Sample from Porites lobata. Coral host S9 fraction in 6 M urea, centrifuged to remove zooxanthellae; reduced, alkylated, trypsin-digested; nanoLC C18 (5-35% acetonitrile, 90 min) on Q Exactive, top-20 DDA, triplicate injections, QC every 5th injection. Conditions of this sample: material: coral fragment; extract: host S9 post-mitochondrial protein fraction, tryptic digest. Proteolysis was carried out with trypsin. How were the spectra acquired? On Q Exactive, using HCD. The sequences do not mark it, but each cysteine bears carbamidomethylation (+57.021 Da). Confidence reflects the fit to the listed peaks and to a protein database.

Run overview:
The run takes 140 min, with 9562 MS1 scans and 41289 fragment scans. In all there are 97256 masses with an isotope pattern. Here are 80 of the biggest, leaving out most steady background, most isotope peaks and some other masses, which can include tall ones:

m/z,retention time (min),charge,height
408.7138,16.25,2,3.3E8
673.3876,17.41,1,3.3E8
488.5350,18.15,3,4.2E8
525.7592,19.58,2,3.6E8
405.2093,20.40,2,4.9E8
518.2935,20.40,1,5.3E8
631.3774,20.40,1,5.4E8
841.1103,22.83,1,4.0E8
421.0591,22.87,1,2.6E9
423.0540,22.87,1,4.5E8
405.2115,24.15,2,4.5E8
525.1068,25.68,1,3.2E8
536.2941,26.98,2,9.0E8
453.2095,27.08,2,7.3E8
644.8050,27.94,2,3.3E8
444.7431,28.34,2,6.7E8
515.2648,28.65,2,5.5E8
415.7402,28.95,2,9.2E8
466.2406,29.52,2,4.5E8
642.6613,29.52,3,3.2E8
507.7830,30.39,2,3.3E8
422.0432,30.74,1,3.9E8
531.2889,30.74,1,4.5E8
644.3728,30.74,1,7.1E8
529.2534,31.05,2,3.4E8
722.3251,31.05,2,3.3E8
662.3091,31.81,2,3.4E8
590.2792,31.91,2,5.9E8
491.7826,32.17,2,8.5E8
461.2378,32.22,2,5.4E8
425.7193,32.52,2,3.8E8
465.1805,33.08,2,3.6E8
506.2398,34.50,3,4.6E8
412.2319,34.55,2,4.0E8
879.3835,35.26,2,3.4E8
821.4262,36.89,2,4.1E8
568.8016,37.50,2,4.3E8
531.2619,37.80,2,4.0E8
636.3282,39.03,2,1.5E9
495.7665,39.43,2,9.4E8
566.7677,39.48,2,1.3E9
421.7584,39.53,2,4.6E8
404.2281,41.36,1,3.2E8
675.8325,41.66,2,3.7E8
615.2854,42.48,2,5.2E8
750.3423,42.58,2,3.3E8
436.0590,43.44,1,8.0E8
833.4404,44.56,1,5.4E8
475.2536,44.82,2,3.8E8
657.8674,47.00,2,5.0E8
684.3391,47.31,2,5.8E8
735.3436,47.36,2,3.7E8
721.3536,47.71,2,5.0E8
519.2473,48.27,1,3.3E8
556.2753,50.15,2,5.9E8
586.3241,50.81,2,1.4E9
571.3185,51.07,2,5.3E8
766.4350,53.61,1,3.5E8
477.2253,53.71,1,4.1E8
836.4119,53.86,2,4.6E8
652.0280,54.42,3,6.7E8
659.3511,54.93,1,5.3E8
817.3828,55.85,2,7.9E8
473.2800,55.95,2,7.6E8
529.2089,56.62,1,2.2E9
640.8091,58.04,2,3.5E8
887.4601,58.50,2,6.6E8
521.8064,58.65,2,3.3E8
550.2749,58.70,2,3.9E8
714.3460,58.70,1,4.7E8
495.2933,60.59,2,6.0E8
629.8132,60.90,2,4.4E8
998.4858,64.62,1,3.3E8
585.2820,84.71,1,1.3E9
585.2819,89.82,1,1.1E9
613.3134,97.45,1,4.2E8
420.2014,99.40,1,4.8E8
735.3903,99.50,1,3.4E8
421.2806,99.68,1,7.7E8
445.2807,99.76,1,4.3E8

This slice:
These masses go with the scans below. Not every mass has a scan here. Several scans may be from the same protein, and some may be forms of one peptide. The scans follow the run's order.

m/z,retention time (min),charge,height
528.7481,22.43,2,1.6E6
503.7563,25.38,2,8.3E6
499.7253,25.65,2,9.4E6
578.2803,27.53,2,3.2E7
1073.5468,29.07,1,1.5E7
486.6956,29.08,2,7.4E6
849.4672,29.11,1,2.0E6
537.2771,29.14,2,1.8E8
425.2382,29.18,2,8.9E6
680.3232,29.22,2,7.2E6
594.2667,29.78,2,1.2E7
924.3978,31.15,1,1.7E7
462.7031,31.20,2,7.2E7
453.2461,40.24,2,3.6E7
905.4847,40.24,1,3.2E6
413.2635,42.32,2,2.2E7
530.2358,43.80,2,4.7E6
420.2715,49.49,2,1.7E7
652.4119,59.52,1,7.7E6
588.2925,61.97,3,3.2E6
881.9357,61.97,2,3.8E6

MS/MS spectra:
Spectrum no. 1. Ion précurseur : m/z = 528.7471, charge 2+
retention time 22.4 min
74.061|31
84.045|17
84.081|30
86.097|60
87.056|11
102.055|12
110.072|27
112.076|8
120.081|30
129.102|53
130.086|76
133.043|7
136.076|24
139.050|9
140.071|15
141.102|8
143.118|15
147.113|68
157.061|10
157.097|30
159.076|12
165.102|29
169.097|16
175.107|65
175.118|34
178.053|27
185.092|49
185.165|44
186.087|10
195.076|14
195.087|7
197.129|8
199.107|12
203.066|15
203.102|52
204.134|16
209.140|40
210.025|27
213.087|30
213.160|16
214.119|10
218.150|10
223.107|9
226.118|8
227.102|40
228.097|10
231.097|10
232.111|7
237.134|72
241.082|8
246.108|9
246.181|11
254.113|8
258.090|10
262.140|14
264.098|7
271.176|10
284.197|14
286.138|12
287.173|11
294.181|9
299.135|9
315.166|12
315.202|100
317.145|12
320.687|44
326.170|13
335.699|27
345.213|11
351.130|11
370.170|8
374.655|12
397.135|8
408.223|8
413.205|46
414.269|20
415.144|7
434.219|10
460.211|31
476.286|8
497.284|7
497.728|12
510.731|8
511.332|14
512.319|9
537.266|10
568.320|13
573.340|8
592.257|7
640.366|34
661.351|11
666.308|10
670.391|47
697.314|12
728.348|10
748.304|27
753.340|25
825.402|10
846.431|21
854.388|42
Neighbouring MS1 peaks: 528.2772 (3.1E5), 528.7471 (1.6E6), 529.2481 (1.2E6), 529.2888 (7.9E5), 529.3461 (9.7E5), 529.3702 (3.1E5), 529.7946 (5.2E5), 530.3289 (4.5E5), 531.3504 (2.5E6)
Interpretation: TTTSEENFK, 99%
Source protein: BRICHOS domain-containing protein (PLOB_00009902, A0ABN8NG83)
Explained peaks:
- a1, 74.061
- imm. E-H2O, 84.045
- imm. K-NH3, 84.081
- imm. N, 87.056
- imm. E, 102.055
- imm. F, 120.081
- y1-H2O, 129.102
- y1-NH3, 130.086
- y1, 147.113
- a2, 175.107
- b2-H2O, 185.092
- b2, 203.102
- b3-H2O, 286.138
- y2, 294.181
- y3, 408.223
- y4, 537.266
- y5, 666.308
- y6, 753.340
- y7, 854.388

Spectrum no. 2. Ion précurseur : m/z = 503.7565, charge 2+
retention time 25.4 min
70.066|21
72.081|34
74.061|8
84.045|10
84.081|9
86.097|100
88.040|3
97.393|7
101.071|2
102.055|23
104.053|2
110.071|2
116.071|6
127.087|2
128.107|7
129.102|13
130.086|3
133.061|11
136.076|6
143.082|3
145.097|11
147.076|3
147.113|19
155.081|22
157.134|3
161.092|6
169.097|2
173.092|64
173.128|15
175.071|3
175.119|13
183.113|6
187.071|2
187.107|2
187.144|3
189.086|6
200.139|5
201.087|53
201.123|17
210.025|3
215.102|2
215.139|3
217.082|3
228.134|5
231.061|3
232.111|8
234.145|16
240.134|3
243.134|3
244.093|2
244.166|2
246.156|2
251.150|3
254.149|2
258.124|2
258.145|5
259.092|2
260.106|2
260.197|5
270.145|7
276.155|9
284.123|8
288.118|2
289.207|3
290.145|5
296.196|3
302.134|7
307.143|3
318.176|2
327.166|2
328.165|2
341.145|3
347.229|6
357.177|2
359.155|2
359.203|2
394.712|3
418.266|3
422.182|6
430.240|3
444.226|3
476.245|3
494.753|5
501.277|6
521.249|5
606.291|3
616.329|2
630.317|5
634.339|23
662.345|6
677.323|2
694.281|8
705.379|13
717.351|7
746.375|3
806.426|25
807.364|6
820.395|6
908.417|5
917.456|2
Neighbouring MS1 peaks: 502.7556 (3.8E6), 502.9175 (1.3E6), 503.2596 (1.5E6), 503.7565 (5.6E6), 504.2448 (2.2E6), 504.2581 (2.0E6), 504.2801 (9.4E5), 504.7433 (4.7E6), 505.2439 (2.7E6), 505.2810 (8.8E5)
Interpretation: AETAESALSK, 95%
Source protein: Myosin heavy chain (PLOB_00043464, A0ABN8PK59)
Explained peaks:
- imm. T, 74.061
- imm. E-H2O, 84.045
- imm. K-NH3, 84.081
- imm. L/I, 86.097
- imm. E, 102.055
- y1-H2O, 129.102
- y1-NH3, 130.086
- y1, 147.113
- a2, 173.092
- int. LS-CO, 173.128
- int. LS-H2O, 183.113
- int. ES-CO, 189.086
- b2, 201.087
- int. LS, 201.123
- int. ES, 217.082
- y2, 234.145
- b3-H2O, 284.123
- int. AES, 288.118
- b3, 302.134
- y3, 347.229
- int. AESA, 359.155
- y8-H2O++, 394.712
- y4, 418.266
- precursor-H2O++, 494.753
- y6-H2O, 616.329
- y6, 634.339
- y7, 705.379
- y8, 806.426
- y9-H2O, 917.456

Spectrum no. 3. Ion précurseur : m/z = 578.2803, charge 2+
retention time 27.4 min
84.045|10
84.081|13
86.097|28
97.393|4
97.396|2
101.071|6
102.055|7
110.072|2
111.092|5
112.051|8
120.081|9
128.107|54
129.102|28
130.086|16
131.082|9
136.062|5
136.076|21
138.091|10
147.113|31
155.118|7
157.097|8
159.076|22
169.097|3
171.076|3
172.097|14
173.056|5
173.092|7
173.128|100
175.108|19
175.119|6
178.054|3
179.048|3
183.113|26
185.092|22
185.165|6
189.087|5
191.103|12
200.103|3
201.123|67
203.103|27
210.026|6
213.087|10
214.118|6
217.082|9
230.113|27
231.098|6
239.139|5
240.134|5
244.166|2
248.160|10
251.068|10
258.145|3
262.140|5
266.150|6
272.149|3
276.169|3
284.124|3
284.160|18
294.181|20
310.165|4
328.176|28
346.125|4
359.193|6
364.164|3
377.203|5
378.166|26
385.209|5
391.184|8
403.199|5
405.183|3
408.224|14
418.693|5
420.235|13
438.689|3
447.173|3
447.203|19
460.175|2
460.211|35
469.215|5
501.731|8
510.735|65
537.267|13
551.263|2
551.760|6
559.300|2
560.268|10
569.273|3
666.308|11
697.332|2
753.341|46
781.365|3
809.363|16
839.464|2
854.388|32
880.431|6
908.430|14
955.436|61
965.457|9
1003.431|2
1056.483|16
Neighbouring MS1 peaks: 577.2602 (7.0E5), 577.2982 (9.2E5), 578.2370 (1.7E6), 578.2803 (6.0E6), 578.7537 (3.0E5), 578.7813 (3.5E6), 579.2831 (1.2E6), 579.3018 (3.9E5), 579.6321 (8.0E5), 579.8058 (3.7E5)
Compared with scan 1, the neutral mass is about 99.07 Da heavier. The peaks in common include scan 1's y1, y2, y3, y4, y5, y6 and y7.
Interpretation: VTTTSEENFK, 99%
Source protein: BRICHOS domain-containing protein (PLOB_00009902, A0ABN8NG83)
Explained peaks:
- imm. E-H2O, 84.045
- imm. K-NH3, 84.081
- imm. E, 102.055
- imm. F, 120.081
- y1-H2O, 129.102
- y1-NH3, 130.086
- y1, 147.113
- a2, 173.128
- b2-H2O, 183.113
- b2, 201.123
- y2-H2O, 276.169
- b3-H2O, 284.160
- y2, 294.181
- int. SEE, 346.125
- b4-H2O, 385.209
- int. TTTS, 391.184
- y3, 408.224
- y7-H2O++, 418.693
- int. TSEE, 447.173
- y8-H2O++, 469.215
- y4, 537.267
- precursor-H2O++, 569.273
- y5, 666.308
- y6, 753.341
- y7, 854.388
- y8, 955.436
- y9, 1056.483

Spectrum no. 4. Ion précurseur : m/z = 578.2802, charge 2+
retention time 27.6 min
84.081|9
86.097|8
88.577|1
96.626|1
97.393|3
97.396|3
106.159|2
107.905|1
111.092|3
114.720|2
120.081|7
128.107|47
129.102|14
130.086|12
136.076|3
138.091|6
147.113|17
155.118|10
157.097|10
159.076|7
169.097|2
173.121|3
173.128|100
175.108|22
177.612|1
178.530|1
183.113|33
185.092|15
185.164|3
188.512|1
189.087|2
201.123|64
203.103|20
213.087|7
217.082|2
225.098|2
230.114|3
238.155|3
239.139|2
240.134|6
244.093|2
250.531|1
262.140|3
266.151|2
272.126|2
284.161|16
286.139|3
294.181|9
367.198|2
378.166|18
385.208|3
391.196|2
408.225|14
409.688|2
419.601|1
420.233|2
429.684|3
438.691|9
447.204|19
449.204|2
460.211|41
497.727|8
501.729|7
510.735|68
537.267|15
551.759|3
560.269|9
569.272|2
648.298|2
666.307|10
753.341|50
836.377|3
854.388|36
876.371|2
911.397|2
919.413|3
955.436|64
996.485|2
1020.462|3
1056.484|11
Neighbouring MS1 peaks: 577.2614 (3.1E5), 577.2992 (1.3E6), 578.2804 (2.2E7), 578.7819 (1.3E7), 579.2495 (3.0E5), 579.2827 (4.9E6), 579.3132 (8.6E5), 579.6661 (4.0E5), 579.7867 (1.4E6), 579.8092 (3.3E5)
The same precursor as scan 3 and at about the same time. Recurring here: that scan's y2, y3, y4, y5, y6, y7, y8 and y9.
Interpretation: VTTTSEENFK, 99%
Source protein: BRICHOS domain-containing protein (PLOB_00009902, A0ABN8NG83)
Explained peaks:
- imm. K-NH3, 84.081
- imm. F, 120.081
- y1-H2O, 129.102
- y1-NH3, 130.086
- y1, 147.113
- a2, 173.128
- int. TT-CO, 175.108
- b2-H2O, 183.113
- int. TT-H2O, 185.092
- int. TS, 189.087
- b2, 201.123
- int. TT, 203.103
- int. SE, 217.082
- int. EN, 244.093
- b3-H2O, 284.161
- y2, 294.181
- b4-H2O, 385.208
- y3-NH3, 391.196
- y3, 408.225
- y4, 537.267
- precursor-H2O++, 569.272
- y5-H2O, 648.298
- y5, 666.307
- y6, 753.341
- y7-H2O, 836.377
- y7, 854.388
- y8, 955.436
- y9, 1056.484

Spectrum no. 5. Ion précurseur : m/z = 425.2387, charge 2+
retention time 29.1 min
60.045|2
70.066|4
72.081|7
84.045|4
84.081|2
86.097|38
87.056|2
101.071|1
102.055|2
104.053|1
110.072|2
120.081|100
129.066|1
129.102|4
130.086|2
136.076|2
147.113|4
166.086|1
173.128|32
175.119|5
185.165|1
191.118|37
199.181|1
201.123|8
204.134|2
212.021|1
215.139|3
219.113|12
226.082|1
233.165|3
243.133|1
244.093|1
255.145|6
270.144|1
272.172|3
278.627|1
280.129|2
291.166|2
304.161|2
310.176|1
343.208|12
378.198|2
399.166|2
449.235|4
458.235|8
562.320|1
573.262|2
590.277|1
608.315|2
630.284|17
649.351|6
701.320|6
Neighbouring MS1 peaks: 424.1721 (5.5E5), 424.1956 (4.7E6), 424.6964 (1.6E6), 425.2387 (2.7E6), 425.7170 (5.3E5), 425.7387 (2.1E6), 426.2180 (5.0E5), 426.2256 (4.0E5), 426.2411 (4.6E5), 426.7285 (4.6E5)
Interpretation: SLSLASSGK, 98%
Source protein: BRICHOS domain-containing protein (PLOB_00009902, A0ABN8NG83)
Explained peaks:
- a1, 60.045
- imm. K-NH3, 84.081
- imm. L/I, 86.097
- y1-H2O, 129.102
- y1-NH3, 130.086
- y1, 147.113
- a2, 173.128
- b2, 201.123
- y2, 204.134
- b3-H2O, 270.144
- y3, 291.166
- y4, 378.198
- y5, 449.235
- y6, 562.320
- y7, 649.351

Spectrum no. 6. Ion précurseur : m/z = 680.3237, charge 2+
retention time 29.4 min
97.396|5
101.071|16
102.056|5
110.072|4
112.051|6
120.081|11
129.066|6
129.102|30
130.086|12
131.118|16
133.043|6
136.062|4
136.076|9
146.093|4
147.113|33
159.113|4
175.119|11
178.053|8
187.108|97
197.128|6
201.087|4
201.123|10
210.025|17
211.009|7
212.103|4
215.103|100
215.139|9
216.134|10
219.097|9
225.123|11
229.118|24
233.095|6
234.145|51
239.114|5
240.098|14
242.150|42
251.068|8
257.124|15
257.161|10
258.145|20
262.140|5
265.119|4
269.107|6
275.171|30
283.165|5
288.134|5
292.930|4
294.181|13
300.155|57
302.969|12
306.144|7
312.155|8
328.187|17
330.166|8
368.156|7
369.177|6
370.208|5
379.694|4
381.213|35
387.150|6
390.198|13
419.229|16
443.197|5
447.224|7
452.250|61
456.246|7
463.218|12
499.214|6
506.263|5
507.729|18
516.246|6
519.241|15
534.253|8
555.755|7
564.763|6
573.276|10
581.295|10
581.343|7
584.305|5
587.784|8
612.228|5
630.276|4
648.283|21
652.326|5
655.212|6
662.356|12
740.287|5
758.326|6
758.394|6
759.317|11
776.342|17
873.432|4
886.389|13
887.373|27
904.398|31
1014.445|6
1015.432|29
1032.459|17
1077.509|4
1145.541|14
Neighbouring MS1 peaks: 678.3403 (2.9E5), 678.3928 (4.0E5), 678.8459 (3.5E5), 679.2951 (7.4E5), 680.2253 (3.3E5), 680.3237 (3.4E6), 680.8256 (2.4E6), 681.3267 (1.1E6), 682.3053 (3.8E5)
Interpretation: DVLQQQEEDQK, 99%
Source protein: Myosin heavy chain (PLOB_00043464, A0ABN8PK59)
Explained peaks:
- imm. Q, 101.071
- imm. E, 102.056
- y1-H2O, 129.102
- y1-NH3, 130.086
- y1, 147.113
- a2, 187.108
- b2, 215.103
- int. LQ, 242.150
- int. QQ, 257.124
- y2-H2O, 257.161
- y2-NH3, 258.145
- y2, 275.171
- b3, 328.187
- int. LQQ, 370.208
- int. QEE, 387.150
- y3, 390.198
- b4, 456.246
- y8-H2O++, 507.729
- y4, 519.241
- y9-NH3++, 564.763
- y9++, 573.276
- b5, 584.305
- y5-H2O, 630.276
- y5, 648.283
- y6-H2O, 758.326
- y6-NH3, 759.317
- y6, 776.342
- y7-H2O, 886.389
- y7-NH3, 887.373
- y7, 904.398
- y8-H2O, 1014.445
- y8-NH3, 1015.432
- y8, 1032.459
- y9, 1145.541

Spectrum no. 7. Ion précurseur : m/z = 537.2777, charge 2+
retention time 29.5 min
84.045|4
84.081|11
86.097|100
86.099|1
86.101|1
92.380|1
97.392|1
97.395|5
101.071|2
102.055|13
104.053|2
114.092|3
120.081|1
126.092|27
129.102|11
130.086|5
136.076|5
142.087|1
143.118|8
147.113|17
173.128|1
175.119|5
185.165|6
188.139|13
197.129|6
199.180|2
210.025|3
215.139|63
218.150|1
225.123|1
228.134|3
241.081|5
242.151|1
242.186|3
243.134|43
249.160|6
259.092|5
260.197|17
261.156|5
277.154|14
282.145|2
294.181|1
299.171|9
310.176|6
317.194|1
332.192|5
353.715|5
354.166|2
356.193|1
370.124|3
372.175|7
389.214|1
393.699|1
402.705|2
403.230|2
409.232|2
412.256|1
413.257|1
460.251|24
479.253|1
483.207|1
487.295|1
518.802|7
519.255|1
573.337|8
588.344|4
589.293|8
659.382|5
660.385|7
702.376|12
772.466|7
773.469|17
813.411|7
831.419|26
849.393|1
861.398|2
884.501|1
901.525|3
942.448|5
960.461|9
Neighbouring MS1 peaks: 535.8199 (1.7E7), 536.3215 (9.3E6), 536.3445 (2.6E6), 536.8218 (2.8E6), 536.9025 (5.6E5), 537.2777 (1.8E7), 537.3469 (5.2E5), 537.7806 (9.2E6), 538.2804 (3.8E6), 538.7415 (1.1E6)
Interpretation: IEEELGANAK, 90%
Source protein: Enolase (PLOB_00039438, A0ABN8MYC1)
Explained peaks:
- imm. E-H2O, 84.045
- imm. K-NH3, 84.081
- imm. L/I, 86.097
- imm. E, 102.055
- y1-H2O, 129.102
- y1-NH3, 130.086
- y1, 147.113
- a2, 215.139
- y2, 218.150
- b2-H2O, 225.123
- int. EE-H2O, 241.081
- int. LGA, 242.151
- b2, 243.134
- int. EE, 259.092
- y3, 332.192
- b3-H2O, 354.166
- int. LGAN, 356.193
- b3, 372.175
- y4, 403.230
- y5, 460.251
- b4-H2O, 483.207
- y6, 573.337
- y7, 702.376
- y8-H2O, 813.411
- y8, 831.419
- y9-H2O, 942.448
- y9, 960.461

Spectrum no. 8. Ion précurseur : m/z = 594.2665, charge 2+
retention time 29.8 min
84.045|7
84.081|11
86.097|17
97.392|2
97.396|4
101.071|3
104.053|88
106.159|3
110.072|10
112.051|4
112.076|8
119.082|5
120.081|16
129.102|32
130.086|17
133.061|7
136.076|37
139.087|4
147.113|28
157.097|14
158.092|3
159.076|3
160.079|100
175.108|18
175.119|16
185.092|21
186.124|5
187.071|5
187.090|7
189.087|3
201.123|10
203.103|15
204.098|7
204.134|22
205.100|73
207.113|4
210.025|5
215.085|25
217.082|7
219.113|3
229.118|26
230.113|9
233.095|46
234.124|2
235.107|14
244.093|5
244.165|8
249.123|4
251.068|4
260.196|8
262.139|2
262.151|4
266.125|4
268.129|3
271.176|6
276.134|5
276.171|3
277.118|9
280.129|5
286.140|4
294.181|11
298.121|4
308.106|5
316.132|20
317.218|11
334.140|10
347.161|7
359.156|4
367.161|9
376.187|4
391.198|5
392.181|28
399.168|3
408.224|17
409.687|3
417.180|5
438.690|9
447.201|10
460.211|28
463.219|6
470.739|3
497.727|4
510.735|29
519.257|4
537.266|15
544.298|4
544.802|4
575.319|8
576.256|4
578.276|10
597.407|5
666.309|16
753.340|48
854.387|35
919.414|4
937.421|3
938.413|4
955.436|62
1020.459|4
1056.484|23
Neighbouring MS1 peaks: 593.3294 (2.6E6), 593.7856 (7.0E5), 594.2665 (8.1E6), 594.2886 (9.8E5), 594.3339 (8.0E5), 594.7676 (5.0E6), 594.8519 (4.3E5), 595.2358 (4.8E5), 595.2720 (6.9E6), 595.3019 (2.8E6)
Compared with scan 1, this peptide measures about 131.04 Da heavier. The peaks in common include scan 1's y1, y2, y3, y4, y5, y6 and y7. Moved by the same mass: that scan's b2 to 334.140 (b3 here).
Interpretation: MTTTSEENFK, 99%
Source protein: a variant or close relative of BRICHOS domain-containing protein (PLOB_00009902, A0ABN8NG83)
Explained peaks:
- imm. E-H2O, 84.045
- imm. K-NH3, 84.081
- imm. M, 104.053
- imm. F, 120.081
- y1-H2O, 129.102
- y1-NH3, 130.086
- y1, 147.113
- int. TT-CO, 175.108
- int. TT-H2O, 185.092
- int. TS, 189.087
- int. TT, 203.103
- a2, 205.100
- b2-H2O, 215.085
- int. SE, 217.082
- b2, 233.095
- int. EN, 244.093
- y2-H2O, 276.171
- y2, 294.181
- b3-H2O, 316.132
- b3, 334.140
- y3-NH3, 391.198
- y3, 408.224
- b4-H2O, 417.180
- y4-H2O, 519.257
- y4, 537.266
- y5, 666.309
- y6, 753.340
- y7, 854.387
- y8-H2O, 937.421
- y8-NH3, 938.413
- y8, 955.436
- y9, 1056.484

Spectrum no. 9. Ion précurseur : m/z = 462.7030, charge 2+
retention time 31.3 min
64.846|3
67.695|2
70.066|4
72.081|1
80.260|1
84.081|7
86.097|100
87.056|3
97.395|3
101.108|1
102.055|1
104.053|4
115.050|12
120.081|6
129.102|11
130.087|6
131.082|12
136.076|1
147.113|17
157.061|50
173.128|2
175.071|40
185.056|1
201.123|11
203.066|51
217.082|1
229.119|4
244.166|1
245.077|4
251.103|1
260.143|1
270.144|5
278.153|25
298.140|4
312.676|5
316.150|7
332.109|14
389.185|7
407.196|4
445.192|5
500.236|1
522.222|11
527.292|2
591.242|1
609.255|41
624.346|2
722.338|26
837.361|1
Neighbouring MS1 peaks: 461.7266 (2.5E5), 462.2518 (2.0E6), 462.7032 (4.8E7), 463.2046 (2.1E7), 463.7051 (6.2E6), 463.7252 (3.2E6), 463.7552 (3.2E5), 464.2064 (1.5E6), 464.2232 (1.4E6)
Interpretation: SDLSDEMK, 99%
Source protein: BRICHOS domain-containing protein (PLOB_00009902, A0ABN8NG83)
Explained peaks:
- imm. K-NH3, 84.081
- imm. L/I, 86.097
- imm. K, 101.108
- imm. E, 102.055
- imm. M, 104.053
- y1-H2O, 129.102
- y1-NH3, 130.087
- y1, 147.113
- int. LS-CO, 173.128
- a2, 175.071
- b2-H2O, 185.056
- int. LS, 201.123
- b2, 203.066
- int. DE-CO, 217.082
- int. DL, 229.119
- int. DE, 245.077
- y2-H2O, 260.143
- y2, 278.153
- b3-H2O, 298.140
- b3, 316.150
- int. SDE, 332.109
- y3-H2O, 389.185
- y3, 407.196
- int. LSDE, 445.192
- y4, 522.222
- y5-H2O, 591.242
- y5, 609.255
- y6, 722.338
- y7, 837.361

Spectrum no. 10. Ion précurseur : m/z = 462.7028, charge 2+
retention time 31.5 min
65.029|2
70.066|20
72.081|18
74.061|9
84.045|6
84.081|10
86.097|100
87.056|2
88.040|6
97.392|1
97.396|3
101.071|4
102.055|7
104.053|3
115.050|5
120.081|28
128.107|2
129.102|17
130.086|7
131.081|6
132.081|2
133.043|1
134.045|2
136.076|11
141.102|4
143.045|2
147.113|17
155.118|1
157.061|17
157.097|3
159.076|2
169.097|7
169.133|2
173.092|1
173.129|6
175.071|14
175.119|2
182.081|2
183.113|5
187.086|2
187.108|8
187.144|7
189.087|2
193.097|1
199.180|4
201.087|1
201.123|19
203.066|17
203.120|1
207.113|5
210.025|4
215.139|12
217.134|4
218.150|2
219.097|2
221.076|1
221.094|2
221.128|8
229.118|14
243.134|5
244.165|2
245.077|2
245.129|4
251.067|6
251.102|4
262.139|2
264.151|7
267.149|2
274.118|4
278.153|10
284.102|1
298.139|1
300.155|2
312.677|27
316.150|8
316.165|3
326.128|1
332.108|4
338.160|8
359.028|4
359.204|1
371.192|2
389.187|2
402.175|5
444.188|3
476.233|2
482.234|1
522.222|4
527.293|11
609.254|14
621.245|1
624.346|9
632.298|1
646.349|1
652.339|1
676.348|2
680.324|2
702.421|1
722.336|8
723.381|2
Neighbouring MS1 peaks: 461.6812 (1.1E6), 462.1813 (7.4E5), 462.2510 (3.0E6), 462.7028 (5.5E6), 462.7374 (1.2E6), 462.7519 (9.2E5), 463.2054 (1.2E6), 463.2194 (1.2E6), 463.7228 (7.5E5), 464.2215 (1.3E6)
The same precursor as scan 9 and at about the same time. The peaks in common include that scan's b2, b3, y1, y2, y4, y5 and y6.
Interpretation: SDLSDEMK, 98%
Source protein: BRICHOS domain-containing protein (PLOB_00009902, A0ABN8NG83)
Explained peaks:
- imm. E-H2O, 84.045
- imm. K-NH3, 84.081
- imm. L/I, 86.097
- imm. D, 88.040
- imm. E, 102.055
- imm. M, 104.053
- y1-H2O, 129.102
- y1-NH3, 130.086
- y1, 147.113
- a2, 175.071
- b2, 203.066
- y2, 278.153
- b3-H2O, 298.139
- b3, 316.150
- int. SDE, 332.108
- y3-H2O, 389.187
- y4, 522.222
- y5, 609.254
- y6, 722.336

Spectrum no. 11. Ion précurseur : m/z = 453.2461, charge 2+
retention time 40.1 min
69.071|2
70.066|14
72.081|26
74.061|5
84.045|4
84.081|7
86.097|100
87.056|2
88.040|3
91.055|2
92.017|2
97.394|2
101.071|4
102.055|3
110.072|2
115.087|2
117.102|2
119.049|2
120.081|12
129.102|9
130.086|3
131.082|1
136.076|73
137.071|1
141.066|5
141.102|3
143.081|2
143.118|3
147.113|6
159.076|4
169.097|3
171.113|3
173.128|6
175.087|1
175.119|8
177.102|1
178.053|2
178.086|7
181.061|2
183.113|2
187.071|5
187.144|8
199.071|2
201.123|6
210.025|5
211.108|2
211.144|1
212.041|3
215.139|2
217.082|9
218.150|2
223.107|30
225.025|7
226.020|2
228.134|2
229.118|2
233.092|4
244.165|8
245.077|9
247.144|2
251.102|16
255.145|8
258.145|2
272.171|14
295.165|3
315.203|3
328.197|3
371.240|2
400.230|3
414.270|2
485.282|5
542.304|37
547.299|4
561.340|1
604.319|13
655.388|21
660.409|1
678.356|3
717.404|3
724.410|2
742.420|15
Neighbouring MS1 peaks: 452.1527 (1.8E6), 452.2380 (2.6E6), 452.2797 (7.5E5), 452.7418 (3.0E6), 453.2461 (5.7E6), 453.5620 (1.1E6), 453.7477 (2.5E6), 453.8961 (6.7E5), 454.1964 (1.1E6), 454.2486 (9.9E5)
Interpretation: YSIGNVPR, 99%
Source protein: BRICHOS domain-containing protein (PLOB_00009902, A0ABN8NG83)
Explained peaks:
- imm. P, 70.066
- imm. V, 72.081
- imm. L/I, 86.097
- imm. N, 87.056
- imm. Y, 136.076
- int. IG-CO, 143.118
- int. IG, 171.113
- int. SI-CO, 173.128
- y1, 175.119
- int. SI-H2O, 183.113
- int. SI, 201.123
- a2, 223.107
- b2-H2O, 233.092
- b2, 251.102
- y2-NH3, 255.145
- int. SIG, 258.145
- y2, 272.171
- y6++, 328.197
- y3, 371.240
- y4, 485.282
- y5, 542.304
- y6, 655.388
- y7-H2O, 724.410
- y7, 742.420

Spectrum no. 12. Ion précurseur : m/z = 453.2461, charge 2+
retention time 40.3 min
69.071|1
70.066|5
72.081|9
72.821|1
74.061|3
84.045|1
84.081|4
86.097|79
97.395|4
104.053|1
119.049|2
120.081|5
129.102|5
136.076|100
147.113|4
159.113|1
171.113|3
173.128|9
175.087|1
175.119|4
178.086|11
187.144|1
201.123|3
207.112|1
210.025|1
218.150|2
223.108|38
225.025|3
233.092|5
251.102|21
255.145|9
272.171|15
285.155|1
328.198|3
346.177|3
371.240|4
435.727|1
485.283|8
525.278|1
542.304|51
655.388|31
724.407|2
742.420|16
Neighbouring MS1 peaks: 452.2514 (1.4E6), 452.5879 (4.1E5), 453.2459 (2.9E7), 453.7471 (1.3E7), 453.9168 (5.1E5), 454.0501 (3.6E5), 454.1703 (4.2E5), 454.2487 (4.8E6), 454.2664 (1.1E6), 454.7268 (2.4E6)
The same precursor as scan 11 and at about the same time. The peaks in common include scan 11's y1, y2, y3, y4, y5, y6, y6++ and y7.
Interpretation: YSIGNVPR, 99%
Source protein: BRICHOS domain-containing protein (PLOB_00009902, A0ABN8NG83)
Explained peaks:
- imm. P, 70.066
- imm. V, 72.081
- imm. L/I, 86.097
- imm. Y, 136.076
- int. IG, 171.113
- int. SI-CO, 173.128
- y1, 175.119
- int. SI, 201.123
- a2, 223.108
- b2-H2O, 233.092
- b2, 251.102
- y2-NH3, 255.145
- y2, 272.171
- int. IGN, 285.155
- y6++, 328.198
- b3-H2O, 346.177
- y3, 371.240
- y4, 485.283
- y5-NH3, 525.278
- y5, 542.304
- y6, 655.388
- y7-H2O, 724.407
- y7, 742.420

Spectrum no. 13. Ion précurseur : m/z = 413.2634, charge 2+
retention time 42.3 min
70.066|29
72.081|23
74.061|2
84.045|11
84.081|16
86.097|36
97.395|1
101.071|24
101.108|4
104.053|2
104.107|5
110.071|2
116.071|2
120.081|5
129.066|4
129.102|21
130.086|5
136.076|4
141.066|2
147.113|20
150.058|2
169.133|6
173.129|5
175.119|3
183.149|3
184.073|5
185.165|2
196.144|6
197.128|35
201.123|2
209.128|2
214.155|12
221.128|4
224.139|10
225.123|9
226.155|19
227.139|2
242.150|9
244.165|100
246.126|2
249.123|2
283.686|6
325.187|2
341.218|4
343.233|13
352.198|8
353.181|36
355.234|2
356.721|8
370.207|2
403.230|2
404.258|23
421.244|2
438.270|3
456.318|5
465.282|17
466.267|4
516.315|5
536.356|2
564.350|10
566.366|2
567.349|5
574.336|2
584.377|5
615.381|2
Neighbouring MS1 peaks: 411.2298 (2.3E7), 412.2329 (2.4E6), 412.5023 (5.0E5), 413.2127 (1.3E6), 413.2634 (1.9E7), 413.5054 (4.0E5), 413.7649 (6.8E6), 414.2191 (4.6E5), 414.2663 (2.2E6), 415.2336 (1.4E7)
Interpretation: QLQLVPK, 99%
Source protein: a variant or close relative of BRICHOS domain-containing protein (PLOB_00009902, A0ABN8NG83)
Explained peaks:
- imm. P, 70.066
- imm. V, 72.081
- imm. Q-NH3, 84.045
- imm. K-NH3, 84.081
- imm. L/I, 86.097
- a1, 101.071
- imm. K, 101.108
- y1-H2O, 129.102
- y1-NH3, 130.086
- y1, 147.113
- int. VP-CO, 169.133
- int. VP, 197.128
- a2, 214.155
- b2-H2O, 224.139
- b2-NH3, 225.123
- y2-H2O, 226.155
- y2-NH3, 227.139
- b2, 242.150
- y2, 244.165
- int. QLV, 341.218
- y3, 343.233
- b3-H2O, 352.198
- b3-NH3, 353.181
- int. LQL, 355.234
- b3, 370.207
- precursor-H2O++, 404.258
- int. QLVP, 438.270
- y4, 456.318
- b4-H2O, 465.282
- b4-NH3, 466.267
- b5-H2O, 564.350
- y5-NH3, 567.349
- y5, 584.377

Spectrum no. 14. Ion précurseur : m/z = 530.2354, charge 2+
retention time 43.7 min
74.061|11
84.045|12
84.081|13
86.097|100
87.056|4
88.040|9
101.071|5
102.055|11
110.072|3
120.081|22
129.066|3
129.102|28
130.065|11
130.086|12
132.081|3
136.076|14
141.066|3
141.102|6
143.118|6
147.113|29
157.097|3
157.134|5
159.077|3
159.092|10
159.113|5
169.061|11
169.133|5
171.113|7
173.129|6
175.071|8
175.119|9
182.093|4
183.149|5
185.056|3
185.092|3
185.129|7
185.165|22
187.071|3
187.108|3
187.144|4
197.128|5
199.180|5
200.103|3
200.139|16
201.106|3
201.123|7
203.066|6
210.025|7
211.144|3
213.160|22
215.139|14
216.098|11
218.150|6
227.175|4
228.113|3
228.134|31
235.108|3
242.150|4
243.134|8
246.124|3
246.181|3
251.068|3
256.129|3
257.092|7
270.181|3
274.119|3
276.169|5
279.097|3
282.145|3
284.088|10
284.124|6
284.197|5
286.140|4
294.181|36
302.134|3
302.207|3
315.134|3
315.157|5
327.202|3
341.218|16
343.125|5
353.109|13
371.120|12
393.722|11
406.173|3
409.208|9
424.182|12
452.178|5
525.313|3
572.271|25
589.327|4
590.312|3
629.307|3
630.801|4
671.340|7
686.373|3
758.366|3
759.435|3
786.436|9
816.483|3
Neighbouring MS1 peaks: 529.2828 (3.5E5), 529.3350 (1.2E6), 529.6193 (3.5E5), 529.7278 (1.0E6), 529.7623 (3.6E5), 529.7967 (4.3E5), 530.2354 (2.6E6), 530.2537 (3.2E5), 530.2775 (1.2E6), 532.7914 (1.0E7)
Interpretation: EGDSVYDFK, 98%
Source protein: a variant or close relative of BRICHOS domain-containing protein (PLOB_00009902, A0ABN8NG83)
Explained peaks:
- imm. E-H2O, 84.045
- imm. K-NH3, 84.081
- imm. D, 88.040
- a1, 102.055
- imm. F, 120.081
- y1-H2O, 129.102
- y1-NH3, 130.086
- imm. Y, 136.076
- y1, 147.113
- a2, 159.077
- b2-H2O, 169.061
- b2, 187.071
- y2-H2O, 276.169
- b3-H2O, 284.088
- int. DSV-H2O, 284.124
- y2, 294.181
- int. DSV, 302.134
- b4-H2O, 371.120
- y3, 409.208
- y4, 572.271
- y5, 671.340
- y6, 758.366

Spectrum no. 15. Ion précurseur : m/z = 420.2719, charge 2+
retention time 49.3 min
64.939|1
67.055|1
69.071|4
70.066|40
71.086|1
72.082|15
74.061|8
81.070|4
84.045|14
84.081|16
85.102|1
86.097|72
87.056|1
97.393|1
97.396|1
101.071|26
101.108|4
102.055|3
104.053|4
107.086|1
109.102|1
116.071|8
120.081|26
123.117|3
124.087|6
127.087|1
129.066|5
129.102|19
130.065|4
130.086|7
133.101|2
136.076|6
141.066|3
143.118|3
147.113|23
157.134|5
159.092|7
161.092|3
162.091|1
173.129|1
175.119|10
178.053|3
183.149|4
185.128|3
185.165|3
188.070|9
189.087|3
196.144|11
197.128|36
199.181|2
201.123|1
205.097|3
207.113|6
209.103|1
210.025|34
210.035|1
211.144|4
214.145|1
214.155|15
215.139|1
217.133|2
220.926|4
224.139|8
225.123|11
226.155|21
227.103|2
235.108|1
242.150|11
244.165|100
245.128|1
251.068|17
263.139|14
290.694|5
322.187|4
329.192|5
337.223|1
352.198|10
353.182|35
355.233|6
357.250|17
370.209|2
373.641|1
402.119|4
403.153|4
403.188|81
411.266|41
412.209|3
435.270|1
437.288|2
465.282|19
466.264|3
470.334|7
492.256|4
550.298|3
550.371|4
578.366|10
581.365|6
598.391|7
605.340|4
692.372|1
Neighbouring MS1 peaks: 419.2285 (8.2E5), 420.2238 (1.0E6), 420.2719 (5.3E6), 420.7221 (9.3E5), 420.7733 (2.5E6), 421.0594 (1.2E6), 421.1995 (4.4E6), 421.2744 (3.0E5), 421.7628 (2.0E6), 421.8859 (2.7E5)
Interpretation: QLQLLPK, 99%
Source protein: BRICHOS domain-containing protein (PLOB_00009902, A0ABN8NG83)
Explained peaks:
- imm. P, 70.066
- imm. Q-NH3, 84.045
- imm. K-NH3, 84.081
- imm. L/I, 86.097
- a1, 101.071
- imm. K, 101.108
- y1-H2O, 129.102
- y1-NH3, 130.086
- y1, 147.113
- int. LP-CO, 183.149
- int. LP, 211.144
- a2, 214.155
- b2-H2O, 224.139
- b2-NH3, 225.123
- y2-H2O, 226.155
- b2, 242.150
- y2, 244.165
- b3-H2O, 352.198
- b3-NH3, 353.182
- int. LQL, 355.233
- y3, 357.250
- b3, 370.209
- precursor-H2O++, 411.266
- b4-H2O, 465.282
- b4-NH3, 466.264
- y4, 470.334
- b5-H2O, 578.366
- y5-NH3, 581.365
- y5, 598.391

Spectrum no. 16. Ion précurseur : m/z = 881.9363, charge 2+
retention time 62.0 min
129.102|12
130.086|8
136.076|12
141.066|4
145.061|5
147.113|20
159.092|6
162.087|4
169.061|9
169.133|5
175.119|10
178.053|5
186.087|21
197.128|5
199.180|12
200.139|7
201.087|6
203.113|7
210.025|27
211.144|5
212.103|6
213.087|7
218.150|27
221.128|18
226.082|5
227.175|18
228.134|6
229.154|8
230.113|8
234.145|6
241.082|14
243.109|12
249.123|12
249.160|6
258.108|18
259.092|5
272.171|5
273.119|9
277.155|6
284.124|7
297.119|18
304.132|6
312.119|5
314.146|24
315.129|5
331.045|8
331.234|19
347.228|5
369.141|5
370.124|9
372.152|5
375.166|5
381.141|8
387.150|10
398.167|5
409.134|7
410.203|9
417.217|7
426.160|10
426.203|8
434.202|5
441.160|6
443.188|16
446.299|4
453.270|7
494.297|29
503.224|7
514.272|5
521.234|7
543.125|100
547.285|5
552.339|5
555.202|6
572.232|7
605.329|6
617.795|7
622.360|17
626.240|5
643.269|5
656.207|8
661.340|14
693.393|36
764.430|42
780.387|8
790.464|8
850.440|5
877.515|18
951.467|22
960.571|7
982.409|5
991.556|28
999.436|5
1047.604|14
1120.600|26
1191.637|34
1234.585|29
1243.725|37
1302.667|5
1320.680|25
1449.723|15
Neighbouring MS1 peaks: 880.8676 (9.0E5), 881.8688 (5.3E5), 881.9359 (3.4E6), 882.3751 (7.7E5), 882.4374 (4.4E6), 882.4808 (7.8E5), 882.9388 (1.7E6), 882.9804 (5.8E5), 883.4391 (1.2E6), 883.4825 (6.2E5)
Interpretation: ANQEEAENLAAQYLAK, 99%
Source protein: Myosin heavy chain (PLOB_00043464, A0ABN8PK59)
Explained peaks:
- y1-H2O, 129.102
- y1-NH3, 130.086
- imm. Y, 136.076
- y1, 147.113
- b2-NH3, 169.061
- b2, 186.087
- y2-H2O, 200.139
- int. EA, 201.087
- y2, 218.150
- int. NL, 228.134
- int. QE-CO, 230.113
- int. EE-H2O, 241.082
- int. NQ, 243.109
- int. YL-CO, 249.160
- int. QE, 258.108
- int. EE, 259.092
- int. YL, 277.155
- b3-NH3, 297.119
- b3, 314.146
- int. AEN, 315.129
- y3, 331.234
- int. QEE-H2O, 369.141
- int. NQE, 372.152
- int. QEE, 387.150
- b4-NH3, 426.160
- int. AAQY, 434.202
- b4, 443.188
- y4, 494.297
- b5-NH3, 555.202
- b5, 572.232
- y5-NH3, 605.329
- y5, 622.360
- b6-NH3, 626.240
- b6, 643.269
- y6, 693.393
- y7, 764.430
- y14-H2O++, 780.387
- y8, 877.515
- b9-NH3, 982.409
- y9, 991.556
- b9, 999.436
- y10, 1120.600
- y11, 1191.637
- y12-H2O, 1302.667
- y12, 1320.680
- y13, 1449.723

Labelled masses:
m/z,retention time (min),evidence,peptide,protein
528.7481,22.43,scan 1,TTTSEENFK,BRICHOS domain-containing protein (A0ABN8NG83)
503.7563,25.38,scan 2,AETAESALSK,Myosin heavy chain (A0ABN8PK59)
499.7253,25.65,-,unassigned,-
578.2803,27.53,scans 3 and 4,VTTTSEENFK,BRICHOS domain-containing protein (A0ABN8NG83)
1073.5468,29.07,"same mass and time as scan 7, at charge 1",IEEELGANAK,Enolase (A0ABN8MYC1)
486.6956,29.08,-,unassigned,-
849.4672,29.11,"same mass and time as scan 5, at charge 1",SLSLASSGK,BRICHOS domain-containing protein (A0ABN8NG83)
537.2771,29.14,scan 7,IEEELGANAK,Enolase (A0ABN8MYC1)
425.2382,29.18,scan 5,SLSLASSGK,BRICHOS domain-containing protein (A0ABN8NG83)
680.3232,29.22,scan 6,DVLQQQEEDQK,Myosin heavy chain (A0ABN8PK59)
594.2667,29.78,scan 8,MTTTSEENFK,a variant or close relative of BRICHOS domain-containing protein (A0ABN8NG83)
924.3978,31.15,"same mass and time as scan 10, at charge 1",SDLSDEMK,BRICHOS domain-containing protein (A0ABN8NG83)
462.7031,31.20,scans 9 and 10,SDLSDEMK,BRICHOS domain-containing protein (A0ABN8NG83)
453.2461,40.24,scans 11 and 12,YSIGNVPR,BRICHOS domain-containing protein (A0ABN8NG83)
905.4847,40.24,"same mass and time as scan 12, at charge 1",YSIGNVPR,BRICHOS domain-containing protein (A0ABN8NG83)
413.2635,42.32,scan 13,QLQLVPK,a variant or close relative of BRICHOS domain-containing protein (A0ABN8NG83)
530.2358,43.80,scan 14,EGDSVYDFK,a variant or close relative of BRICHOS domain-containing protein (A0ABN8NG83)
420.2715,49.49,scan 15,QLQLLPK,BRICHOS domain-containing protein (A0ABN8NG83)
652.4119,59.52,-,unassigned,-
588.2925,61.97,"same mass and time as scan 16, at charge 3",ANQEEAENLAAQYLAK,Myosin heavy chain (A0ABN8PK59)
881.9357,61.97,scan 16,ANQEEAENLAAQYLAK,Myosin heavy chain (A0ABN8PK59)

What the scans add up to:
- Scans 1, 3, 4, 5, 8, 9, 10, 11, 12, 13, 14 and 15: 9 peptides of BRICHOS domain-containing protein (PLOB_00009902, A0ABN8NG83) or of its close relatives.
- Scans 2, 6 and 16: 3 peptides of Myosin heavy chain (PLOB_00043464, A0ABN8PK59). These scans cover residues 1837-1847, 1868-1883 and 1898-1907 of its 1969 residues.